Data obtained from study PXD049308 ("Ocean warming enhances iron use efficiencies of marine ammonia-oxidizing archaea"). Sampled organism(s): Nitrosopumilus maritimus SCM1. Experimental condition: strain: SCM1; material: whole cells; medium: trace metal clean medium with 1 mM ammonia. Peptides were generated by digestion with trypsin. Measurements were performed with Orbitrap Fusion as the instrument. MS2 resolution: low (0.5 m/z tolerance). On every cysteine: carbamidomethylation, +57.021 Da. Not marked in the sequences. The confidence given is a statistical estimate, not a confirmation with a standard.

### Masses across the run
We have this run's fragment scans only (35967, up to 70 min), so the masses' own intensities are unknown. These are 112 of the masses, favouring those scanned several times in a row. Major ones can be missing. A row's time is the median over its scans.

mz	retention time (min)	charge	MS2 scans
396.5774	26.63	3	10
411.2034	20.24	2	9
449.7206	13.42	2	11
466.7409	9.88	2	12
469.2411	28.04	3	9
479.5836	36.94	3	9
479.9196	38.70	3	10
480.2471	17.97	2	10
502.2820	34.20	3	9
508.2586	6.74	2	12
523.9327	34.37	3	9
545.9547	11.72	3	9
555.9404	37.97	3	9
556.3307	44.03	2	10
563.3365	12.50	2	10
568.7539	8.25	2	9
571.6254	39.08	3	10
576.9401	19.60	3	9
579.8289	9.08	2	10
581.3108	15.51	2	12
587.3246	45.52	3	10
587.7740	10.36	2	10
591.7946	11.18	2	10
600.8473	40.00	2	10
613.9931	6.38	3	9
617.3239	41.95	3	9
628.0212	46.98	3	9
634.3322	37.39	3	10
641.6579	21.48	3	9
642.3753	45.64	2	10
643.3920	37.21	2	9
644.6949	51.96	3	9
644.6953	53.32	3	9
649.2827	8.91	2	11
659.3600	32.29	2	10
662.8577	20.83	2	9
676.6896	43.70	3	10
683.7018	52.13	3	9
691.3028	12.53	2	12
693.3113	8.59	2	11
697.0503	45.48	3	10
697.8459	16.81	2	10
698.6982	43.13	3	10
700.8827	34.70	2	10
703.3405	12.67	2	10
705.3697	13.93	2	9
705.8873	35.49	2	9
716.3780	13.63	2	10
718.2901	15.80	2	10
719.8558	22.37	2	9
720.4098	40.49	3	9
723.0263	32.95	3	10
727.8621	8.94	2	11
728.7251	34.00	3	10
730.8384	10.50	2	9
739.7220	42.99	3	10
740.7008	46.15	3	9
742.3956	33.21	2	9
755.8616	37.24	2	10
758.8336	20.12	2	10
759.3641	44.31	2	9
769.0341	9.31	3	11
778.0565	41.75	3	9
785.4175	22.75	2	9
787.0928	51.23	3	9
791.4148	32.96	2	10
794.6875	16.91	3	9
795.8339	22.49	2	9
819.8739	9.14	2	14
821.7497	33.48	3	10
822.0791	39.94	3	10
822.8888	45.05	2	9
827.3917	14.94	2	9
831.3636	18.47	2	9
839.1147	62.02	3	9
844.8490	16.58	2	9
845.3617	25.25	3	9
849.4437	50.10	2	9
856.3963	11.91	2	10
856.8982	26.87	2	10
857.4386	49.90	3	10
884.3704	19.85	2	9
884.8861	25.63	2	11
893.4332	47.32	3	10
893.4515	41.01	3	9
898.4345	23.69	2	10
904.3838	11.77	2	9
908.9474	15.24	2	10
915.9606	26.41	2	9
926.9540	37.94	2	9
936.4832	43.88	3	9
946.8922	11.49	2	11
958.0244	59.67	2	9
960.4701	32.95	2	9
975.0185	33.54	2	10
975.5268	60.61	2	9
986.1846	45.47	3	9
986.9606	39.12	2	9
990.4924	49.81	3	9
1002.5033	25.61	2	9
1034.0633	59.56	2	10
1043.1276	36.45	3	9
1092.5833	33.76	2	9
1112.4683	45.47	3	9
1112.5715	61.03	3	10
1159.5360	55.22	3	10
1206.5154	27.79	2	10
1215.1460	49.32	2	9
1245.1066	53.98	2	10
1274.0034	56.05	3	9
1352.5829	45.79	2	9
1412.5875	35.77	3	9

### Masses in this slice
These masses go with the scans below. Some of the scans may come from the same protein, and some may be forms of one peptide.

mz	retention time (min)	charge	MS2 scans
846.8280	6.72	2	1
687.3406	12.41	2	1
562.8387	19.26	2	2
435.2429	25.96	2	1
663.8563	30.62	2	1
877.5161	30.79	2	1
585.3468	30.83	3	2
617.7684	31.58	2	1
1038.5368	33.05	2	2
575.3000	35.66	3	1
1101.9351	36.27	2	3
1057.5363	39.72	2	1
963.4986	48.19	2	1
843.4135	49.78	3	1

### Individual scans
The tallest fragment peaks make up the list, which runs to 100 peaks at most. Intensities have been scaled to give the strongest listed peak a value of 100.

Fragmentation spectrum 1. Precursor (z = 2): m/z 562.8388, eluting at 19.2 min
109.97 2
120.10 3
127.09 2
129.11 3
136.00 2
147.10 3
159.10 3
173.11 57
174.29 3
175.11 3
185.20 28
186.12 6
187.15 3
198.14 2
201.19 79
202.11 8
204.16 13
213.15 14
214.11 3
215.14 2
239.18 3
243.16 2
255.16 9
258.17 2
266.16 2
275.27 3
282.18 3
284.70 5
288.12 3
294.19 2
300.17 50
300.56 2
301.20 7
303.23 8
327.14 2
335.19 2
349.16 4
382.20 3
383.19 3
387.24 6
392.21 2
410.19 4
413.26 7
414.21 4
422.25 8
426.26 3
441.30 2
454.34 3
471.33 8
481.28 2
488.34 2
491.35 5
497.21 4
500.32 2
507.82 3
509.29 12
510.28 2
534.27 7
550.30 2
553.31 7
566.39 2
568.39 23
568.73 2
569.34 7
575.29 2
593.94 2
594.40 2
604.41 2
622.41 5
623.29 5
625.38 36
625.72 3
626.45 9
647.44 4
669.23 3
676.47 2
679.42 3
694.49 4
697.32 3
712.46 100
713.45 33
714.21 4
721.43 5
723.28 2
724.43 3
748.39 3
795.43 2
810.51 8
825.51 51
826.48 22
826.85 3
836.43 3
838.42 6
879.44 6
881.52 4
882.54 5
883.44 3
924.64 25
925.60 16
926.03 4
Top hit: SIVISGPPAVGK 99%
Source protein: Cytidylate kinase (cmk, A9A5A2)
Ions assigned: {"y1-H2O": 129.11, "y1": 147.10, "a2": 173.11, "b2": 201.19, "y2": 204.16, "b3-H2O": 282.18, "b3": 300.17, "y3": 303.23, "b4": 413.26, "y5": 471.33, "b5": 500.32, "y6": 568.39, "y7": 625.38, "y8-H2O": 694.49, "y8": 712.46, "y8 isotope": 713.45, "y9": 825.51, "y9 isotope": 826.48, "y10": 924.64, "y10 isotope": 925.60}

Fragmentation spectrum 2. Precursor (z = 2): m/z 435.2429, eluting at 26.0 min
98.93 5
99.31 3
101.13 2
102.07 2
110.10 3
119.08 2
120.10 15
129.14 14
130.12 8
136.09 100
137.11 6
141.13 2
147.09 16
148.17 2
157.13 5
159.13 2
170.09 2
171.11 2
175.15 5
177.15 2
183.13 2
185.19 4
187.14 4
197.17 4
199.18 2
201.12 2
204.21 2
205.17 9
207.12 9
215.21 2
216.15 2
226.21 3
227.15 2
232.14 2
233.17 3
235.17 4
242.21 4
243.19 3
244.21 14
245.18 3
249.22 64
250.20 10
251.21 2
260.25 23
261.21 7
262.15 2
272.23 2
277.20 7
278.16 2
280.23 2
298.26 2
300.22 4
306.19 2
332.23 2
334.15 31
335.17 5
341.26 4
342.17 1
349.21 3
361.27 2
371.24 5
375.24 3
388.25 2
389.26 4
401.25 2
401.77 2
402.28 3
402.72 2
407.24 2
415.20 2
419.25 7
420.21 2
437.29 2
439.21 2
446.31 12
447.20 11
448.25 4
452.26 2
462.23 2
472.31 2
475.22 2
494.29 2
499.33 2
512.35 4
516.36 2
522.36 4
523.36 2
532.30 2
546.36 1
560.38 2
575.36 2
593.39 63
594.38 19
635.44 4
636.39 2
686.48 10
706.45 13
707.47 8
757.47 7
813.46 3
Top hit: YIFGEIK 99%
Source protein: Oxidoreductase domain protein (Nmar_0171, A9A1U6)
Ions assigned: {"immonium F": 120.10, "y1-H2O": 129.14, "y1": 147.09, "y2-H2O": 242.21, "a2": 249.22, "y2": 260.25, "b2": 277.20, "y3-H2O": 371.24, "y3": 389.26, "y4": 446.31, "y5-H2O": 575.36, "y5": 593.39, "y5 isotope": 594.38, "y6": 706.45, "y6 isotope": 707.47}

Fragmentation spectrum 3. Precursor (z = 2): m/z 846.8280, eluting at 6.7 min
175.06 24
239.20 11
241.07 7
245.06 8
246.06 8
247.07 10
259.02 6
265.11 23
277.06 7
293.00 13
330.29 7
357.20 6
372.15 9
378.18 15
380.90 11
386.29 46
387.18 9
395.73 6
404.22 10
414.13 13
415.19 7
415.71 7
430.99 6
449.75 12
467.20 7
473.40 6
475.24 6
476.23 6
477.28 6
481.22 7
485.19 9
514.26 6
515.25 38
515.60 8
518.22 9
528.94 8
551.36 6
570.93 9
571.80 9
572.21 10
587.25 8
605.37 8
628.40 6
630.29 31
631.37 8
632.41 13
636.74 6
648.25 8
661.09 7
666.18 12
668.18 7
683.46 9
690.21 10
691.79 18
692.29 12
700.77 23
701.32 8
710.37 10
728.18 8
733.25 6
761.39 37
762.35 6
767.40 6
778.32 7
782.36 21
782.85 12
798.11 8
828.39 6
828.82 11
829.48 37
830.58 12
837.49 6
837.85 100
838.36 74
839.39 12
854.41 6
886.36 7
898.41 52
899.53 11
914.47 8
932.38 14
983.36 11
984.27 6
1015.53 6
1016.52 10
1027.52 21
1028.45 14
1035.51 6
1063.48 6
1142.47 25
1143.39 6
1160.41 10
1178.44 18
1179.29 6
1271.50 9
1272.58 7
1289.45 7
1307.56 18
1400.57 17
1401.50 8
Top hit: EYEEDEHMDEPNR 99%
Source protein: Periplasmic solute binding protein (Nmar_1655, A9A1N6)
Ions assigned: {"y1": 175.06, "a2": 265.11, "b2": 293.00, "y3": 386.29, "y3 isotope": 387.18, "b3-H2O": 404.22, "y7++": 449.75, "y8++": 514.26, "y4": 515.25, "b4": 551.36, "y9++": 571.80, "y5": 630.29, "y5 isotope": 631.37, "b5-H2O": 648.25, "b5": 666.18, "y11++": 700.77, "y6": 761.39, "y6 isotope": 762.35, "a6": 767.40, "b6-NH3": 778.32, "y12++": 782.36, "parent-H2O++": 837.85, "y7": 898.41, "y7 isotope": 899.53, "b7": 932.38, "y8": 1027.52, "y8 isotope": 1028.45, "b8": 1063.48, "y9": 1142.47, "y9 isotope": 1143.39, "b9-H2O": 1160.41, "b9": 1178.44, "b9 isotope": 1179.29, "y10": 1271.50, "y10 isotope": 1272.58, "b10-H2O": 1289.45, "b10": 1307.56, "y11": 1400.57, "y11 isotope": 1401.50}

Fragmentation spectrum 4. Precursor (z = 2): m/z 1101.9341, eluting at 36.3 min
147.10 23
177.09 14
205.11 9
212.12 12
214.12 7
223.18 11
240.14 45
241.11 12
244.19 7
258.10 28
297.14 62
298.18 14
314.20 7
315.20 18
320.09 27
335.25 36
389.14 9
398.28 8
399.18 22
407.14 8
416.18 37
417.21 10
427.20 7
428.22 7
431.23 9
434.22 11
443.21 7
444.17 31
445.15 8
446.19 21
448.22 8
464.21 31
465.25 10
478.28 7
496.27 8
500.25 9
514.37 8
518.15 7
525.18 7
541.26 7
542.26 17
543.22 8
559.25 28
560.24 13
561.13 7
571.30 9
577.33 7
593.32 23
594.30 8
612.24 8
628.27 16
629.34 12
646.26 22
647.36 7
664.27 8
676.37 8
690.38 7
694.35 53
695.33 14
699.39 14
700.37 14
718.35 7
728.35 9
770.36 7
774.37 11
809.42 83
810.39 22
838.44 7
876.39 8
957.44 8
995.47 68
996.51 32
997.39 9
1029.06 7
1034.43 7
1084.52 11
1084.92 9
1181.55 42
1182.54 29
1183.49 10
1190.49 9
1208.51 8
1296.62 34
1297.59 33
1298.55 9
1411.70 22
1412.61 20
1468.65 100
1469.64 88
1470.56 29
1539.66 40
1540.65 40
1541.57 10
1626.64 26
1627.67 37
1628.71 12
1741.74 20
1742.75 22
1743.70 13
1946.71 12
Top hit: EQGFDSAGDDWWDTEEGMK 99%
Source protein: Cytidylate kinase (cmk, A9A5A2)
Ions assigned: {"y1": 147.10, "b2-H2O": 240.14, "b2": 258.10, "b3-H2O": 297.14, "b3": 315.20, "y3": 335.25, "a4": 434.22, "b4-H2O": 444.17, "y4-H2O": 446.19, "y4": 464.21, "y4 isotope": 465.25, "b5-H2O": 559.25, "b5": 577.33, "y5": 593.32, "y5 isotope": 594.30, "b6-H2O": 646.26, "b6": 664.27, "y6-H2O": 676.37, "y6": 694.35, "y6 isotope": 695.33, "b7-NH3": 718.35, "y13++": 770.36, "b8-H2O": 774.37, "y7": 809.42, "y7 isotope": 810.39, "y8": 995.47, "y8 isotope": 996.51, "y9": 1181.55, "y9 isotope": 1182.54, "b11-H2O": 1190.49, "b11": 1208.51, "y10": 1296.62, "y10 isotope": 1297.59, "y11": 1411.70, "y11 isotope": 1412.61, "y12": 1468.65, "y12 isotope": 1469.64, "y13": 1539.66, "y13 isotope": 1540.65, "y14": 1626.64, "y15": 1741.74, "y15 isotope": 1742.75}

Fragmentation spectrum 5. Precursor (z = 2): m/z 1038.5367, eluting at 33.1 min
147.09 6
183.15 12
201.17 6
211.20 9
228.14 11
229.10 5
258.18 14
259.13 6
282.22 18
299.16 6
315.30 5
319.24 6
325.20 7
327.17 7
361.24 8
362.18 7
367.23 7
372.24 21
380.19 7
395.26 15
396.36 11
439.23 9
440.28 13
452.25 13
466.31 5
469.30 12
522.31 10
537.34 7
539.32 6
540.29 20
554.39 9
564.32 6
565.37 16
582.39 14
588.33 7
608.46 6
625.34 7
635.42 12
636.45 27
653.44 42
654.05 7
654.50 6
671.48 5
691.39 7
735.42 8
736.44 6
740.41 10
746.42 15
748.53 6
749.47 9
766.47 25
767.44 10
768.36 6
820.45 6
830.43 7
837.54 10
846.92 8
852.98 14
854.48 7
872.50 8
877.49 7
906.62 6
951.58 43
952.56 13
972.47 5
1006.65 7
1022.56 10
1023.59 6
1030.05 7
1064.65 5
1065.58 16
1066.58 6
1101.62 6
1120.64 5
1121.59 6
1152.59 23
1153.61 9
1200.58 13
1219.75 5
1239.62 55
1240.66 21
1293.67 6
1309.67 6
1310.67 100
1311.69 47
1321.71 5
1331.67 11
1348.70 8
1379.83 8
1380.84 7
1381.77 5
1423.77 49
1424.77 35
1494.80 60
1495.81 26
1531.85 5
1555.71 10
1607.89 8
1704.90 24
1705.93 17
Top hit: SGLNPIAIASSNPNSLTYEK 99%
Source protein: Oxidoreductase domain protein (Nmar_0171, A9A1U6)
Ions assigned: {"y1": 147.09, "b3": 258.18, "b4": 372.24, "y3": 439.23, "b5-NH3": 452.25, "b5": 469.30, "y4-H2O": 522.31, "y4": 540.29, "a6": 554.39, "b6-H2O": 564.32, "b6-NH3": 565.37, "b6": 582.39, "a7": 625.34, "b7-H2O or y5-H2O": 635.42, "b7-NH3 or y5-NH3": 636.45, "y5 or b7": 653.44, "y6": 740.41, "b8-H2O": 748.53, "b8-NH3": 749.47, "b8": 766.47, "b8 isotope": 767.44, "b9-NH3": 820.45, "b9": 837.54, "y16++": 852.98, "y7": 854.48, "b10-H2O": 906.62, "y8": 951.58, "y8 isotope": 952.56, "y9": 1065.58, "y9 isotope": 1066.58, "y10": 1152.59, "y10 isotope": 1153.61, "y11": 1239.62, "y11 isotope": 1240.66, "y12-NH3": 1293.67, "y12": 1310.67, "y12 isotope": 1311.69, "y13": 1423.77, "y13 isotope": 1424.77, "y14": 1494.80, "y14 isotope": 1495.81, "y15": 1607.89, "y16": 1704.90, "y16 isotope": 1705.93}

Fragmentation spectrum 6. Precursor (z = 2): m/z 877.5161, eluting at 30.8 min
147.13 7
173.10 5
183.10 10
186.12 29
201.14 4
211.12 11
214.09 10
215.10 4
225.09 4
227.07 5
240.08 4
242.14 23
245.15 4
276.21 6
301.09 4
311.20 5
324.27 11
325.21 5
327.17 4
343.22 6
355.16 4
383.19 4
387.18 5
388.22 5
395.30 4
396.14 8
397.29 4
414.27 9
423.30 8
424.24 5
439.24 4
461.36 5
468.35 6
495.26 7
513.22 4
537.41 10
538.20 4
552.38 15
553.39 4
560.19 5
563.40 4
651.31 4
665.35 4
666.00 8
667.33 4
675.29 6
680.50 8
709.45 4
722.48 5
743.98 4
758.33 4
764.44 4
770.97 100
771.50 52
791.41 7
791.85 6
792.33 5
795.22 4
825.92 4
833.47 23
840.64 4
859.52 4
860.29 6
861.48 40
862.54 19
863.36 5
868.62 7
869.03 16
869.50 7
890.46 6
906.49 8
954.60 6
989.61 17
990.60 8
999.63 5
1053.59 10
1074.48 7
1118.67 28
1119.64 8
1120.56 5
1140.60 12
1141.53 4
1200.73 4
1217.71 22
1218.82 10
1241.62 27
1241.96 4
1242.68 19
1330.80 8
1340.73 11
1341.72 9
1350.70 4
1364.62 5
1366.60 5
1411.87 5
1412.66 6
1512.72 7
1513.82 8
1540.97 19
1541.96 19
Top hit: NVPILVEKPVGFNSIK 99%
Source protein: Oxidoreductase domain protein (Nmar_0171, A9A1U6)
Ions assigned: {"y1": 147.13, "a2": 186.12, "b2": 214.09, "y2-H2O": 242.14, "b3": 311.20, "b4": 424.24, "y4": 461.36, "b5": 537.41, "y6": 665.35, "y12++": 666.00, "y13++": 722.48, "y7": 764.44, "y14++": 770.97, "y8": 861.48, "y8 isotope": 862.54, "parent-H2O++": 868.62, "y9": 989.61, "b9": 990.60, "y10": 1118.67, "y10 isotope": 1119.64, "y11-NH3": 1200.73, "y11": 1217.71, "y11 isotope": 1218.82, "y12": 1330.80, "y14": 1540.97, "y14 isotope": 1541.96}

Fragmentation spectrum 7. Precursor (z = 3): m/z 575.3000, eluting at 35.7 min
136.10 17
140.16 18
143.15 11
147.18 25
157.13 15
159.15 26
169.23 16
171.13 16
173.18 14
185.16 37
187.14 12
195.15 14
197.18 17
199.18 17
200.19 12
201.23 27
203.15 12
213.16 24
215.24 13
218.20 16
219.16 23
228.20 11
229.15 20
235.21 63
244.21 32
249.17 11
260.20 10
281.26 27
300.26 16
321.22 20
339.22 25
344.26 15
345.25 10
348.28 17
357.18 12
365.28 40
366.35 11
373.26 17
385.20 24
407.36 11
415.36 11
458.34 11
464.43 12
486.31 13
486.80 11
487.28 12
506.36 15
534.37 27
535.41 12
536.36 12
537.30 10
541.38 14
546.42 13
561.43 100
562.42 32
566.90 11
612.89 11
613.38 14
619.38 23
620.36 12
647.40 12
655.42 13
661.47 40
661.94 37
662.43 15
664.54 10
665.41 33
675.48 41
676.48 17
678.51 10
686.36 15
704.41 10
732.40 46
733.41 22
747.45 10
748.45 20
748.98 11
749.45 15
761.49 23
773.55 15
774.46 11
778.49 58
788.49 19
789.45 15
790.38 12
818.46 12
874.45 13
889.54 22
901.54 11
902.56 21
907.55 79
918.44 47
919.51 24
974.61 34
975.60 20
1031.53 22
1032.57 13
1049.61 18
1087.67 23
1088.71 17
Top hit: ETGDPHIWLNPVFAK 99%
Source protein: Periplasmic solute binding protein (Nmar_1655, A9A1N6)
Ions assigned: {"y1": 147.18, "immonium W": 159.15, "a2": 203.15, "b2-H2O": 213.16, "y2": 218.20, "a3": 260.20, "y3-NH3": 348.28, "y3": 365.28, "y3 isotope": 366.35, "b4-H2O": 385.20, "y4": 464.43, "y5": 561.43, "y5 isotope": 562.42, "y10++": 612.89, "y11++": 661.47, "y6": 675.48, "y6 isotope": 676.48, "b7-H2O": 732.40, "b7-H2O isotope": 733.41, "y13++": 747.45, "y7": 788.49, "b8-H2O": 918.44, "b8-H2O isotope": 919.51, "y8": 974.61, "y8 isotope": 975.60, "b9": 1049.61, "y9": 1087.67, "y9 isotope": 1088.71}

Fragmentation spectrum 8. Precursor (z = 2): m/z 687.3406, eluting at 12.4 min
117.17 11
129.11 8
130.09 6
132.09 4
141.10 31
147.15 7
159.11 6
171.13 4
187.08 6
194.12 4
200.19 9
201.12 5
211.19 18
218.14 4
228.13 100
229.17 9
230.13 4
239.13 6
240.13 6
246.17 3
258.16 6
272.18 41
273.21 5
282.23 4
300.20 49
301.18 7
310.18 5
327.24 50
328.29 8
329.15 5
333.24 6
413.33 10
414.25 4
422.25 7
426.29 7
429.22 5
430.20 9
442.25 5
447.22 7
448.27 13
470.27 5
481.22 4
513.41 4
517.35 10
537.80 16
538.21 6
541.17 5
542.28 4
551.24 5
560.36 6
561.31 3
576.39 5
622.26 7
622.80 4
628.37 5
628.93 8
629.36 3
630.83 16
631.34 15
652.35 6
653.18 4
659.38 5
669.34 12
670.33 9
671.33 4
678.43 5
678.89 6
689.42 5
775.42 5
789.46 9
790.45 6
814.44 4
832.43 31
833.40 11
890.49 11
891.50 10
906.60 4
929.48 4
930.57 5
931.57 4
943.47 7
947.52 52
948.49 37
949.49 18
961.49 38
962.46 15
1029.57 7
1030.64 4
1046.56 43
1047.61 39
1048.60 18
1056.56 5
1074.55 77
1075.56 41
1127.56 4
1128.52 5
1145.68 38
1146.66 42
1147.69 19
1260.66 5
Top hit: IWLEGSHESSTK 99%
Source protein: Cytidylate kinase (cmk, A9A5A2)
Ions assigned: {"y1-H2O": 129.11, "y1": 147.15, "immonium W": 159.11, "a2": 272.18, "b2-H2O": 282.23, "b2": 300.20, "b3": 413.33, "y4": 422.25, "y10++": 537.80, "y5": 551.24, "y11++": 630.83, "y7": 775.42, "y8-H2O": 814.44, "y8": 832.43, "y8 isotope": 833.40, "y9-H2O": 943.47, "y9": 961.49, "y9 isotope": 962.46, "y10-H2O": 1056.56, "y10": 1074.55, "y10 isotope": 1075.56, "y11": 1260.66}

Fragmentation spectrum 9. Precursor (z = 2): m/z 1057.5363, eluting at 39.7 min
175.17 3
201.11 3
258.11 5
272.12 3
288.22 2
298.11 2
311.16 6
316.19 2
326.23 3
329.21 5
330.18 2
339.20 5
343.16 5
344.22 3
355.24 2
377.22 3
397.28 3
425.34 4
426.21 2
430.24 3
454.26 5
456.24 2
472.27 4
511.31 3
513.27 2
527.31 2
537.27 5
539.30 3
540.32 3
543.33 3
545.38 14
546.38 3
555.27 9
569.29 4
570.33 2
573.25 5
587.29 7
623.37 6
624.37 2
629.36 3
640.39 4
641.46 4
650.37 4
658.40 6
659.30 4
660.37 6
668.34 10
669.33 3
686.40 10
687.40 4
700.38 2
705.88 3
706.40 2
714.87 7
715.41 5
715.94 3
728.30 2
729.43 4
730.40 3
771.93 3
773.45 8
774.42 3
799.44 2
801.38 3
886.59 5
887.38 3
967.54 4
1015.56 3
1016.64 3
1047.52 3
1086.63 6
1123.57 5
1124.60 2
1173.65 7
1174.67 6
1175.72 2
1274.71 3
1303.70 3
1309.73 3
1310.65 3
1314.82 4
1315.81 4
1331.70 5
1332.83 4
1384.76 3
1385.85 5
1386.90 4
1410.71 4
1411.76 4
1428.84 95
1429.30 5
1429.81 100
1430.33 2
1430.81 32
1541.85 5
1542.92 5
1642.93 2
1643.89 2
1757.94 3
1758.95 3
Top hit: EAGVDTLPGTSAEILDQELR 99%
Source protein: 5-amino-6-(D-ribitylamino)uracil--L-tyrosine 4-hydroxyphenyl transferase (Nmar_0592, A9A359)
Ions assigned: {"y1": 175.17, "b2": 201.11, "b3": 258.11, "y2": 288.22, "a4": 329.21, "b4-H2O": 339.20, "b5-H2O": 454.26, "b5": 472.27, "y4-H2O": 527.31, "y4": 545.38, "y4 isotope": 546.38, "b6-H2O": 555.27, "b6": 573.25, "a7": 658.40, "y5": 660.37, "b7-H2O": 668.34, "b7-H2O isotope": 669.33, "b7": 686.40, "b7 isotope": 687.40, "y13++": 714.87, "y6": 773.45, "y6 isotope": 774.42, "y7": 886.59, "y8": 1015.56, "y9": 1086.63, "y10": 1173.65, "y10 isotope": 1174.67, "y11": 1274.71, "y12": 1331.70, "y12 isotope": 1332.83, "y13-H2O": 1410.71, "y13-NH3": 1411.76, "y13": 1428.84, "y15": 1642.93, "y15 isotope": 1643.89, "y16": 1757.94, "y16 isotope": 1758.95}

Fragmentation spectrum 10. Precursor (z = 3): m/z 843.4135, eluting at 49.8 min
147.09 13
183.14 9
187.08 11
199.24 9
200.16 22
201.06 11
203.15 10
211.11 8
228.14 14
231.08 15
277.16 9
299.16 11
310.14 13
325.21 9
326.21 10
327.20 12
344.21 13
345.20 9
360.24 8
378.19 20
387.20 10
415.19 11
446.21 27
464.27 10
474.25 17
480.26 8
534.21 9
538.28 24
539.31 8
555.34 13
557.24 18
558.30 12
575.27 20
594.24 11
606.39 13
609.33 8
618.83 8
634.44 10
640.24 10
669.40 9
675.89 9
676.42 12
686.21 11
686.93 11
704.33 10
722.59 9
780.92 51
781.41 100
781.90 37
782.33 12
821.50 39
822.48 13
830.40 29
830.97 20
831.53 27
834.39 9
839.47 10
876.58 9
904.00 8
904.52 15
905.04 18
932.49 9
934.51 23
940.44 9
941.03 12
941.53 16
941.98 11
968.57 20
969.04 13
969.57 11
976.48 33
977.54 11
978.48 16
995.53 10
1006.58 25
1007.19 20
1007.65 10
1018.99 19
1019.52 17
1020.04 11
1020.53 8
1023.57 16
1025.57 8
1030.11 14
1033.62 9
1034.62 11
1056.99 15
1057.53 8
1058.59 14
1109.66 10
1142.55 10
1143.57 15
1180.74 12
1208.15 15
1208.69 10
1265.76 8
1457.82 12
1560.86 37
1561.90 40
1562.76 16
Top hit: ETGGFTEFVPLNFIHTEAPMYK 99%
Source protein: 5-amino-6-(D-ribitylamino)uracil--L-tyrosine 4-hydroxyphenyl transferase (Nmar_0592, A9A359)
Ions assigned: {"y1": 147.09, "a2": 203.15, "b2": 231.08, "y2": 310.14, "b4-H2O": 327.20, "b5-H2O": 474.25, "y4": 538.28, "y4 isotope": 539.31, "b6-H2O": 575.27, "y5": 609.33, "y11++": 675.89, "b7-H2O": 704.33, "y13++": 780.92, "y14-H2O++ or y7-H2O": 821.50, "y14++": 830.40, "y7": 839.47, "y15++": 904.00, "b9 or y16++": 968.57, "y8": 976.48, "y8 isotope": 977.54, "y17++": 1018.99, "y13": 1560.86, "y13 isotope": 1561.90}

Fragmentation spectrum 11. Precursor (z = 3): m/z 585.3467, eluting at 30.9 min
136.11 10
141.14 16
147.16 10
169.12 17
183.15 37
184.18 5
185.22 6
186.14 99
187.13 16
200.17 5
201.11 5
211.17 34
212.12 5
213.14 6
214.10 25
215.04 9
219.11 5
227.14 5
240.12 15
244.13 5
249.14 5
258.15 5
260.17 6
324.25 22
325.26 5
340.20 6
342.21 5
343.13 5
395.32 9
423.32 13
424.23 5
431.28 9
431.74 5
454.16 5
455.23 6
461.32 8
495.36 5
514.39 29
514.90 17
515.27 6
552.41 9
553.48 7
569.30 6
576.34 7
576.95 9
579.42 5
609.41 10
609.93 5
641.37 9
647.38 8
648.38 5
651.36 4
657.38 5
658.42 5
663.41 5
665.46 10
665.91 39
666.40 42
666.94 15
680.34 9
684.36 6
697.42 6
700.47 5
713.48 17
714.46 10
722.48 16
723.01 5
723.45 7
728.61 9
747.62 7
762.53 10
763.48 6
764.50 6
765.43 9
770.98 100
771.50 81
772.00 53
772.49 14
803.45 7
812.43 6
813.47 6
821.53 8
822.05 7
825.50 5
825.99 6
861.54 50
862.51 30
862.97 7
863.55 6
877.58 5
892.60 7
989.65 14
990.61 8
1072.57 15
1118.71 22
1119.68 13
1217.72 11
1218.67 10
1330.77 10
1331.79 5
The same neutral mass as scan 6, in a different charge state and at about the same time. Recurring here: that scan's y8, y9, y10, y11, y12, y12++, y13++ and y14++.
Top hit: NVPILVEKPVGFNSIK 99%
Source protein: Oxidoreductase domain protein (Nmar_0171, A9A1U6)
Ions assigned: {"y1": 147.16, "a2": 186.14, "b2": 214.10, "y2": 260.17, "y8++": 431.28, "y4": 461.32, "y9++": 495.36, "y14+++": 514.39, "y11++": 609.41, "y6": 665.46, "y12++": 665.91, "y13-H2O++": 713.48, "y13++": 722.48, "b7": 765.43, "y14++": 770.98, "y8": 861.54, "y8 isotope": 862.51, "y9": 989.65, "y10": 1118.71, "y10 isotope": 1119.68, "y11": 1217.72, "y11 isotope": 1218.67, "y12": 1330.77, "y12 isotope": 1331.79}

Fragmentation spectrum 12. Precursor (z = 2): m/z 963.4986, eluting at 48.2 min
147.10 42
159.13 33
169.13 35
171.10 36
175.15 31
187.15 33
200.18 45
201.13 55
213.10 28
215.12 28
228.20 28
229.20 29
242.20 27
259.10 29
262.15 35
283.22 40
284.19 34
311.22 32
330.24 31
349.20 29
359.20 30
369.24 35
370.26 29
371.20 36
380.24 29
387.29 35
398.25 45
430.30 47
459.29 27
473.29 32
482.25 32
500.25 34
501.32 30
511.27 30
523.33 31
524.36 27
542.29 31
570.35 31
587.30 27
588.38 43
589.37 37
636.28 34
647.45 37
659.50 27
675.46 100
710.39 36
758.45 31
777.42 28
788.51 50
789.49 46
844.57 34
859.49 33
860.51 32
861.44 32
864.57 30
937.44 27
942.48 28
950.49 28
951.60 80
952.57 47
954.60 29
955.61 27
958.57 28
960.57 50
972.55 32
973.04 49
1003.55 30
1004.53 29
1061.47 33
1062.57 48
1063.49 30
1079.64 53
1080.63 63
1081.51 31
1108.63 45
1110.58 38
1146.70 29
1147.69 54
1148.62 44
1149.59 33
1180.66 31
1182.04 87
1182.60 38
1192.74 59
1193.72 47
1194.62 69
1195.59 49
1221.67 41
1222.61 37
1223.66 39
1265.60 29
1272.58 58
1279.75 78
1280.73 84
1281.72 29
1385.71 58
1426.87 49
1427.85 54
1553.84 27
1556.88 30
Top hit: GLAEEFSLQYLSGGDVLK 99%
Source protein: Cytidylate kinase (cmk, A9A5A2)
Ions assigned: {"y1": 147.10, "b2": 171.10, "b3": 242.20, "y3": 359.20, "b4": 371.20, "b5-H2O": 482.25, "b5": 500.25, "y6": 588.38, "b6": 647.45, "y7": 675.46, "y8": 788.51, "y9": 951.60, "y9 isotope": 952.57, "parent-H2O++": 954.60, "b9-NH3": 958.57, "y10": 1079.64, "y11": 1192.74, "y11 isotope": 1193.72, "y12": 1279.75, "y13": 1426.87, "y13 isotope": 1427.85}

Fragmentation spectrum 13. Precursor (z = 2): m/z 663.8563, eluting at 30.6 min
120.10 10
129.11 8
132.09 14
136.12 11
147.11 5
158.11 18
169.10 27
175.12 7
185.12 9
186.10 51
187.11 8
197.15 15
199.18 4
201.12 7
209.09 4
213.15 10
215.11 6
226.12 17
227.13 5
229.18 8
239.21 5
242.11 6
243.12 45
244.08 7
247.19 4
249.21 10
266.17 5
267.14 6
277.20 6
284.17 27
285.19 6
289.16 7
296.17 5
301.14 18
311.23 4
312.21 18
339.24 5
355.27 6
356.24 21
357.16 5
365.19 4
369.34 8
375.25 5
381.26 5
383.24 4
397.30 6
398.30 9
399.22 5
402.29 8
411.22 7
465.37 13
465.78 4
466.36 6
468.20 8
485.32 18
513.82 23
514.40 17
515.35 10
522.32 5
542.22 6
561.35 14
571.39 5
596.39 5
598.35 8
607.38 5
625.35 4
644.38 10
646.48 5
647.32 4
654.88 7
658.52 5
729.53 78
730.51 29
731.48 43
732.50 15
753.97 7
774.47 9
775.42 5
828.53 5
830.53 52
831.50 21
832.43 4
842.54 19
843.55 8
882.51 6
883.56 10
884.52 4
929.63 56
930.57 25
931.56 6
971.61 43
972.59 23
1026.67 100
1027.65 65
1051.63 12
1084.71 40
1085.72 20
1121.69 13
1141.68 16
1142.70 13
Top hit: NADPVVSEILNR 99%
Source protein: 5-amino-6-(D-ribitylamino)uracil--L-tyrosine 4-hydroxyphenyl transferase (Nmar_0592, A9A359)
Ions assigned: {"a2 or y1-NH3": 158.11, "b2-NH3": 169.10, "y1": 175.12, "b2": 186.10, "b3-NH3": 284.17, "y2": 289.16, "b3": 301.14, "b4-NH3": 381.26, "b4": 398.30, "y3": 402.29, "y8++": 465.37, "y9++": 513.82, "y4": 515.35, "y10++": 571.39, "b6": 596.39, "y5": 644.38, "parent-H2O++": 654.88, "y6": 731.48, "y6 isotope": 732.50, "y7": 830.53, "y7 isotope": 831.50, "y8": 929.63, "y8 isotope": 930.57, "y9": 1026.67, "y9 isotope": 1027.65, "y10": 1141.68, "y10 isotope": 1142.70}

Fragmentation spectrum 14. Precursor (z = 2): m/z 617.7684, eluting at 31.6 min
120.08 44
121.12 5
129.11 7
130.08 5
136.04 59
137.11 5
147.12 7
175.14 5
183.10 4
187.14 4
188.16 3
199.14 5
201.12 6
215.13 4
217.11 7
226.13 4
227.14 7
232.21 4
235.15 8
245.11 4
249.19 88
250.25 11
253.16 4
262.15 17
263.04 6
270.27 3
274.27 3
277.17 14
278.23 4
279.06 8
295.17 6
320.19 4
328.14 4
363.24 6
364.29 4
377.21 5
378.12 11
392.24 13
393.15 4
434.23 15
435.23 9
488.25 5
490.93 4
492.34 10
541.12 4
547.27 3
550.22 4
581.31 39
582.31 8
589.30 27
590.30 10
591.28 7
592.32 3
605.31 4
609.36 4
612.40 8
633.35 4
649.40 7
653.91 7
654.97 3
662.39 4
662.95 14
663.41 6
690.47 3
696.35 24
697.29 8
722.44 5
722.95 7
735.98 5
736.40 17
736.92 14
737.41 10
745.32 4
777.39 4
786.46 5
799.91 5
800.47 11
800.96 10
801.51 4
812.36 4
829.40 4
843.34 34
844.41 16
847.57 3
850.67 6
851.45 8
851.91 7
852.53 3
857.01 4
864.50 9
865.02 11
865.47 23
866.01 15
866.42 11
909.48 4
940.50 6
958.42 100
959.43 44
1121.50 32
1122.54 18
Top hit: LYDFDFGDDK 99%
Source protein: Cytidylate kinase (cmk, A9A5A2)
Ions assigned: {"immonium F": 120.08, "y1-H2O": 129.11, "immonium Y": 136.04, "y1": 147.12, "y2-NH3": 245.11, "a2": 249.19, "y2": 262.15, "b2": 277.17, "y3": 377.21, "b3": 392.24, "b3 isotope": 393.15, "y4": 434.23, "y5": 581.31, "y5 isotope": 582.31, "y6": 696.35, "y6 isotope": 697.29, "y7": 843.34, "y7 isotope": 844.41, "y8-H2O": 940.50, "y8": 958.42, "y8 isotope": 959.43, "y9": 1121.50, "y9 isotope": 1122.54}

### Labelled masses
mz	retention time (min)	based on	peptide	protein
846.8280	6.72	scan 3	EYEEDEHMDEPNR	Periplasmic solute binding protein (A9A1N6)
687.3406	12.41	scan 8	IWLEGSHESSTK	cmk
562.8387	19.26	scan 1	SIVISGPPAVGK	cmk
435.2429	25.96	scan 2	YIFGEIK	Oxidoreductase domain protein (A9A1U6)
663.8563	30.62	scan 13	NADPVVSEILNR	5-amino-6-(D-ribitylamino)uracil--L-tyrosine 4-hydroxyphenyl transferase (A9A359)
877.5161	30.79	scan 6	NVPILVEKPVGFNSIK	Oxidoreductase domain protein (A9A1U6)
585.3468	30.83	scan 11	NVPILVEKPVGFNSIK	Oxidoreductase domain protein (A9A1U6)
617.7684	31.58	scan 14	LYDFDFGDDK	cmk
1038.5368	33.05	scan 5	SGLNPIAIASSNPNSLTYEK	Oxidoreductase domain protein (A9A1U6)
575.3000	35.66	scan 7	ETGDPHIWLNPVFAK	Periplasmic solute binding protein (A9A1N6)
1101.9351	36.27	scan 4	EQGFDSAGDDWWDTEEGMK	cmk
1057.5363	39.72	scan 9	EAGVDTLPGTSAEILDQELR	5-amino-6-(D-ribitylamino)uracil--L-tyrosine 4-hydroxyphenyl transferase (A9A359)
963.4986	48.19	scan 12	GLAEEFSLQYLSGGDVLK	cmk
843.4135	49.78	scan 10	ETGGFTEFVPLNFIHTEAPMYK	5-amino-6-(D-ribitylamino)uracil--L-tyrosine 4-hydroxyphenyl transferase (A9A359)

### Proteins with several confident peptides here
- Scans 1, 4, 8, 12 and 14: 5 peptides of Cytidylate kinase (cmk, A9A5A2). These scans cover residues 4-15, 21-38, 43-61, 106-117 and 148-157 of its 186 residues.
- Scans 2, 5, 6 and 11: 3 peptides of Oxidoreductase domain protein (Nmar_0171, A9A1U6). These scans cover residues 11-30, 76-91 and 157-163 of its 305 residues.
- Scans 3 and 7: 2 peptides of Periplasmic solute binding protein (Nmar_1655, A9A1N6). These scans cover residues 126-153 of its 306 residues.
- Scans 9, 10 and 13: 3 peptides of 5-amino-6-(D-ribitylamino)uracil--L-tyrosine 4-hydroxyphenyl transferase (Nmar_0592, A9A359). These scans cover residues 11-22, 178-197 and 252-273 of its 419 residues.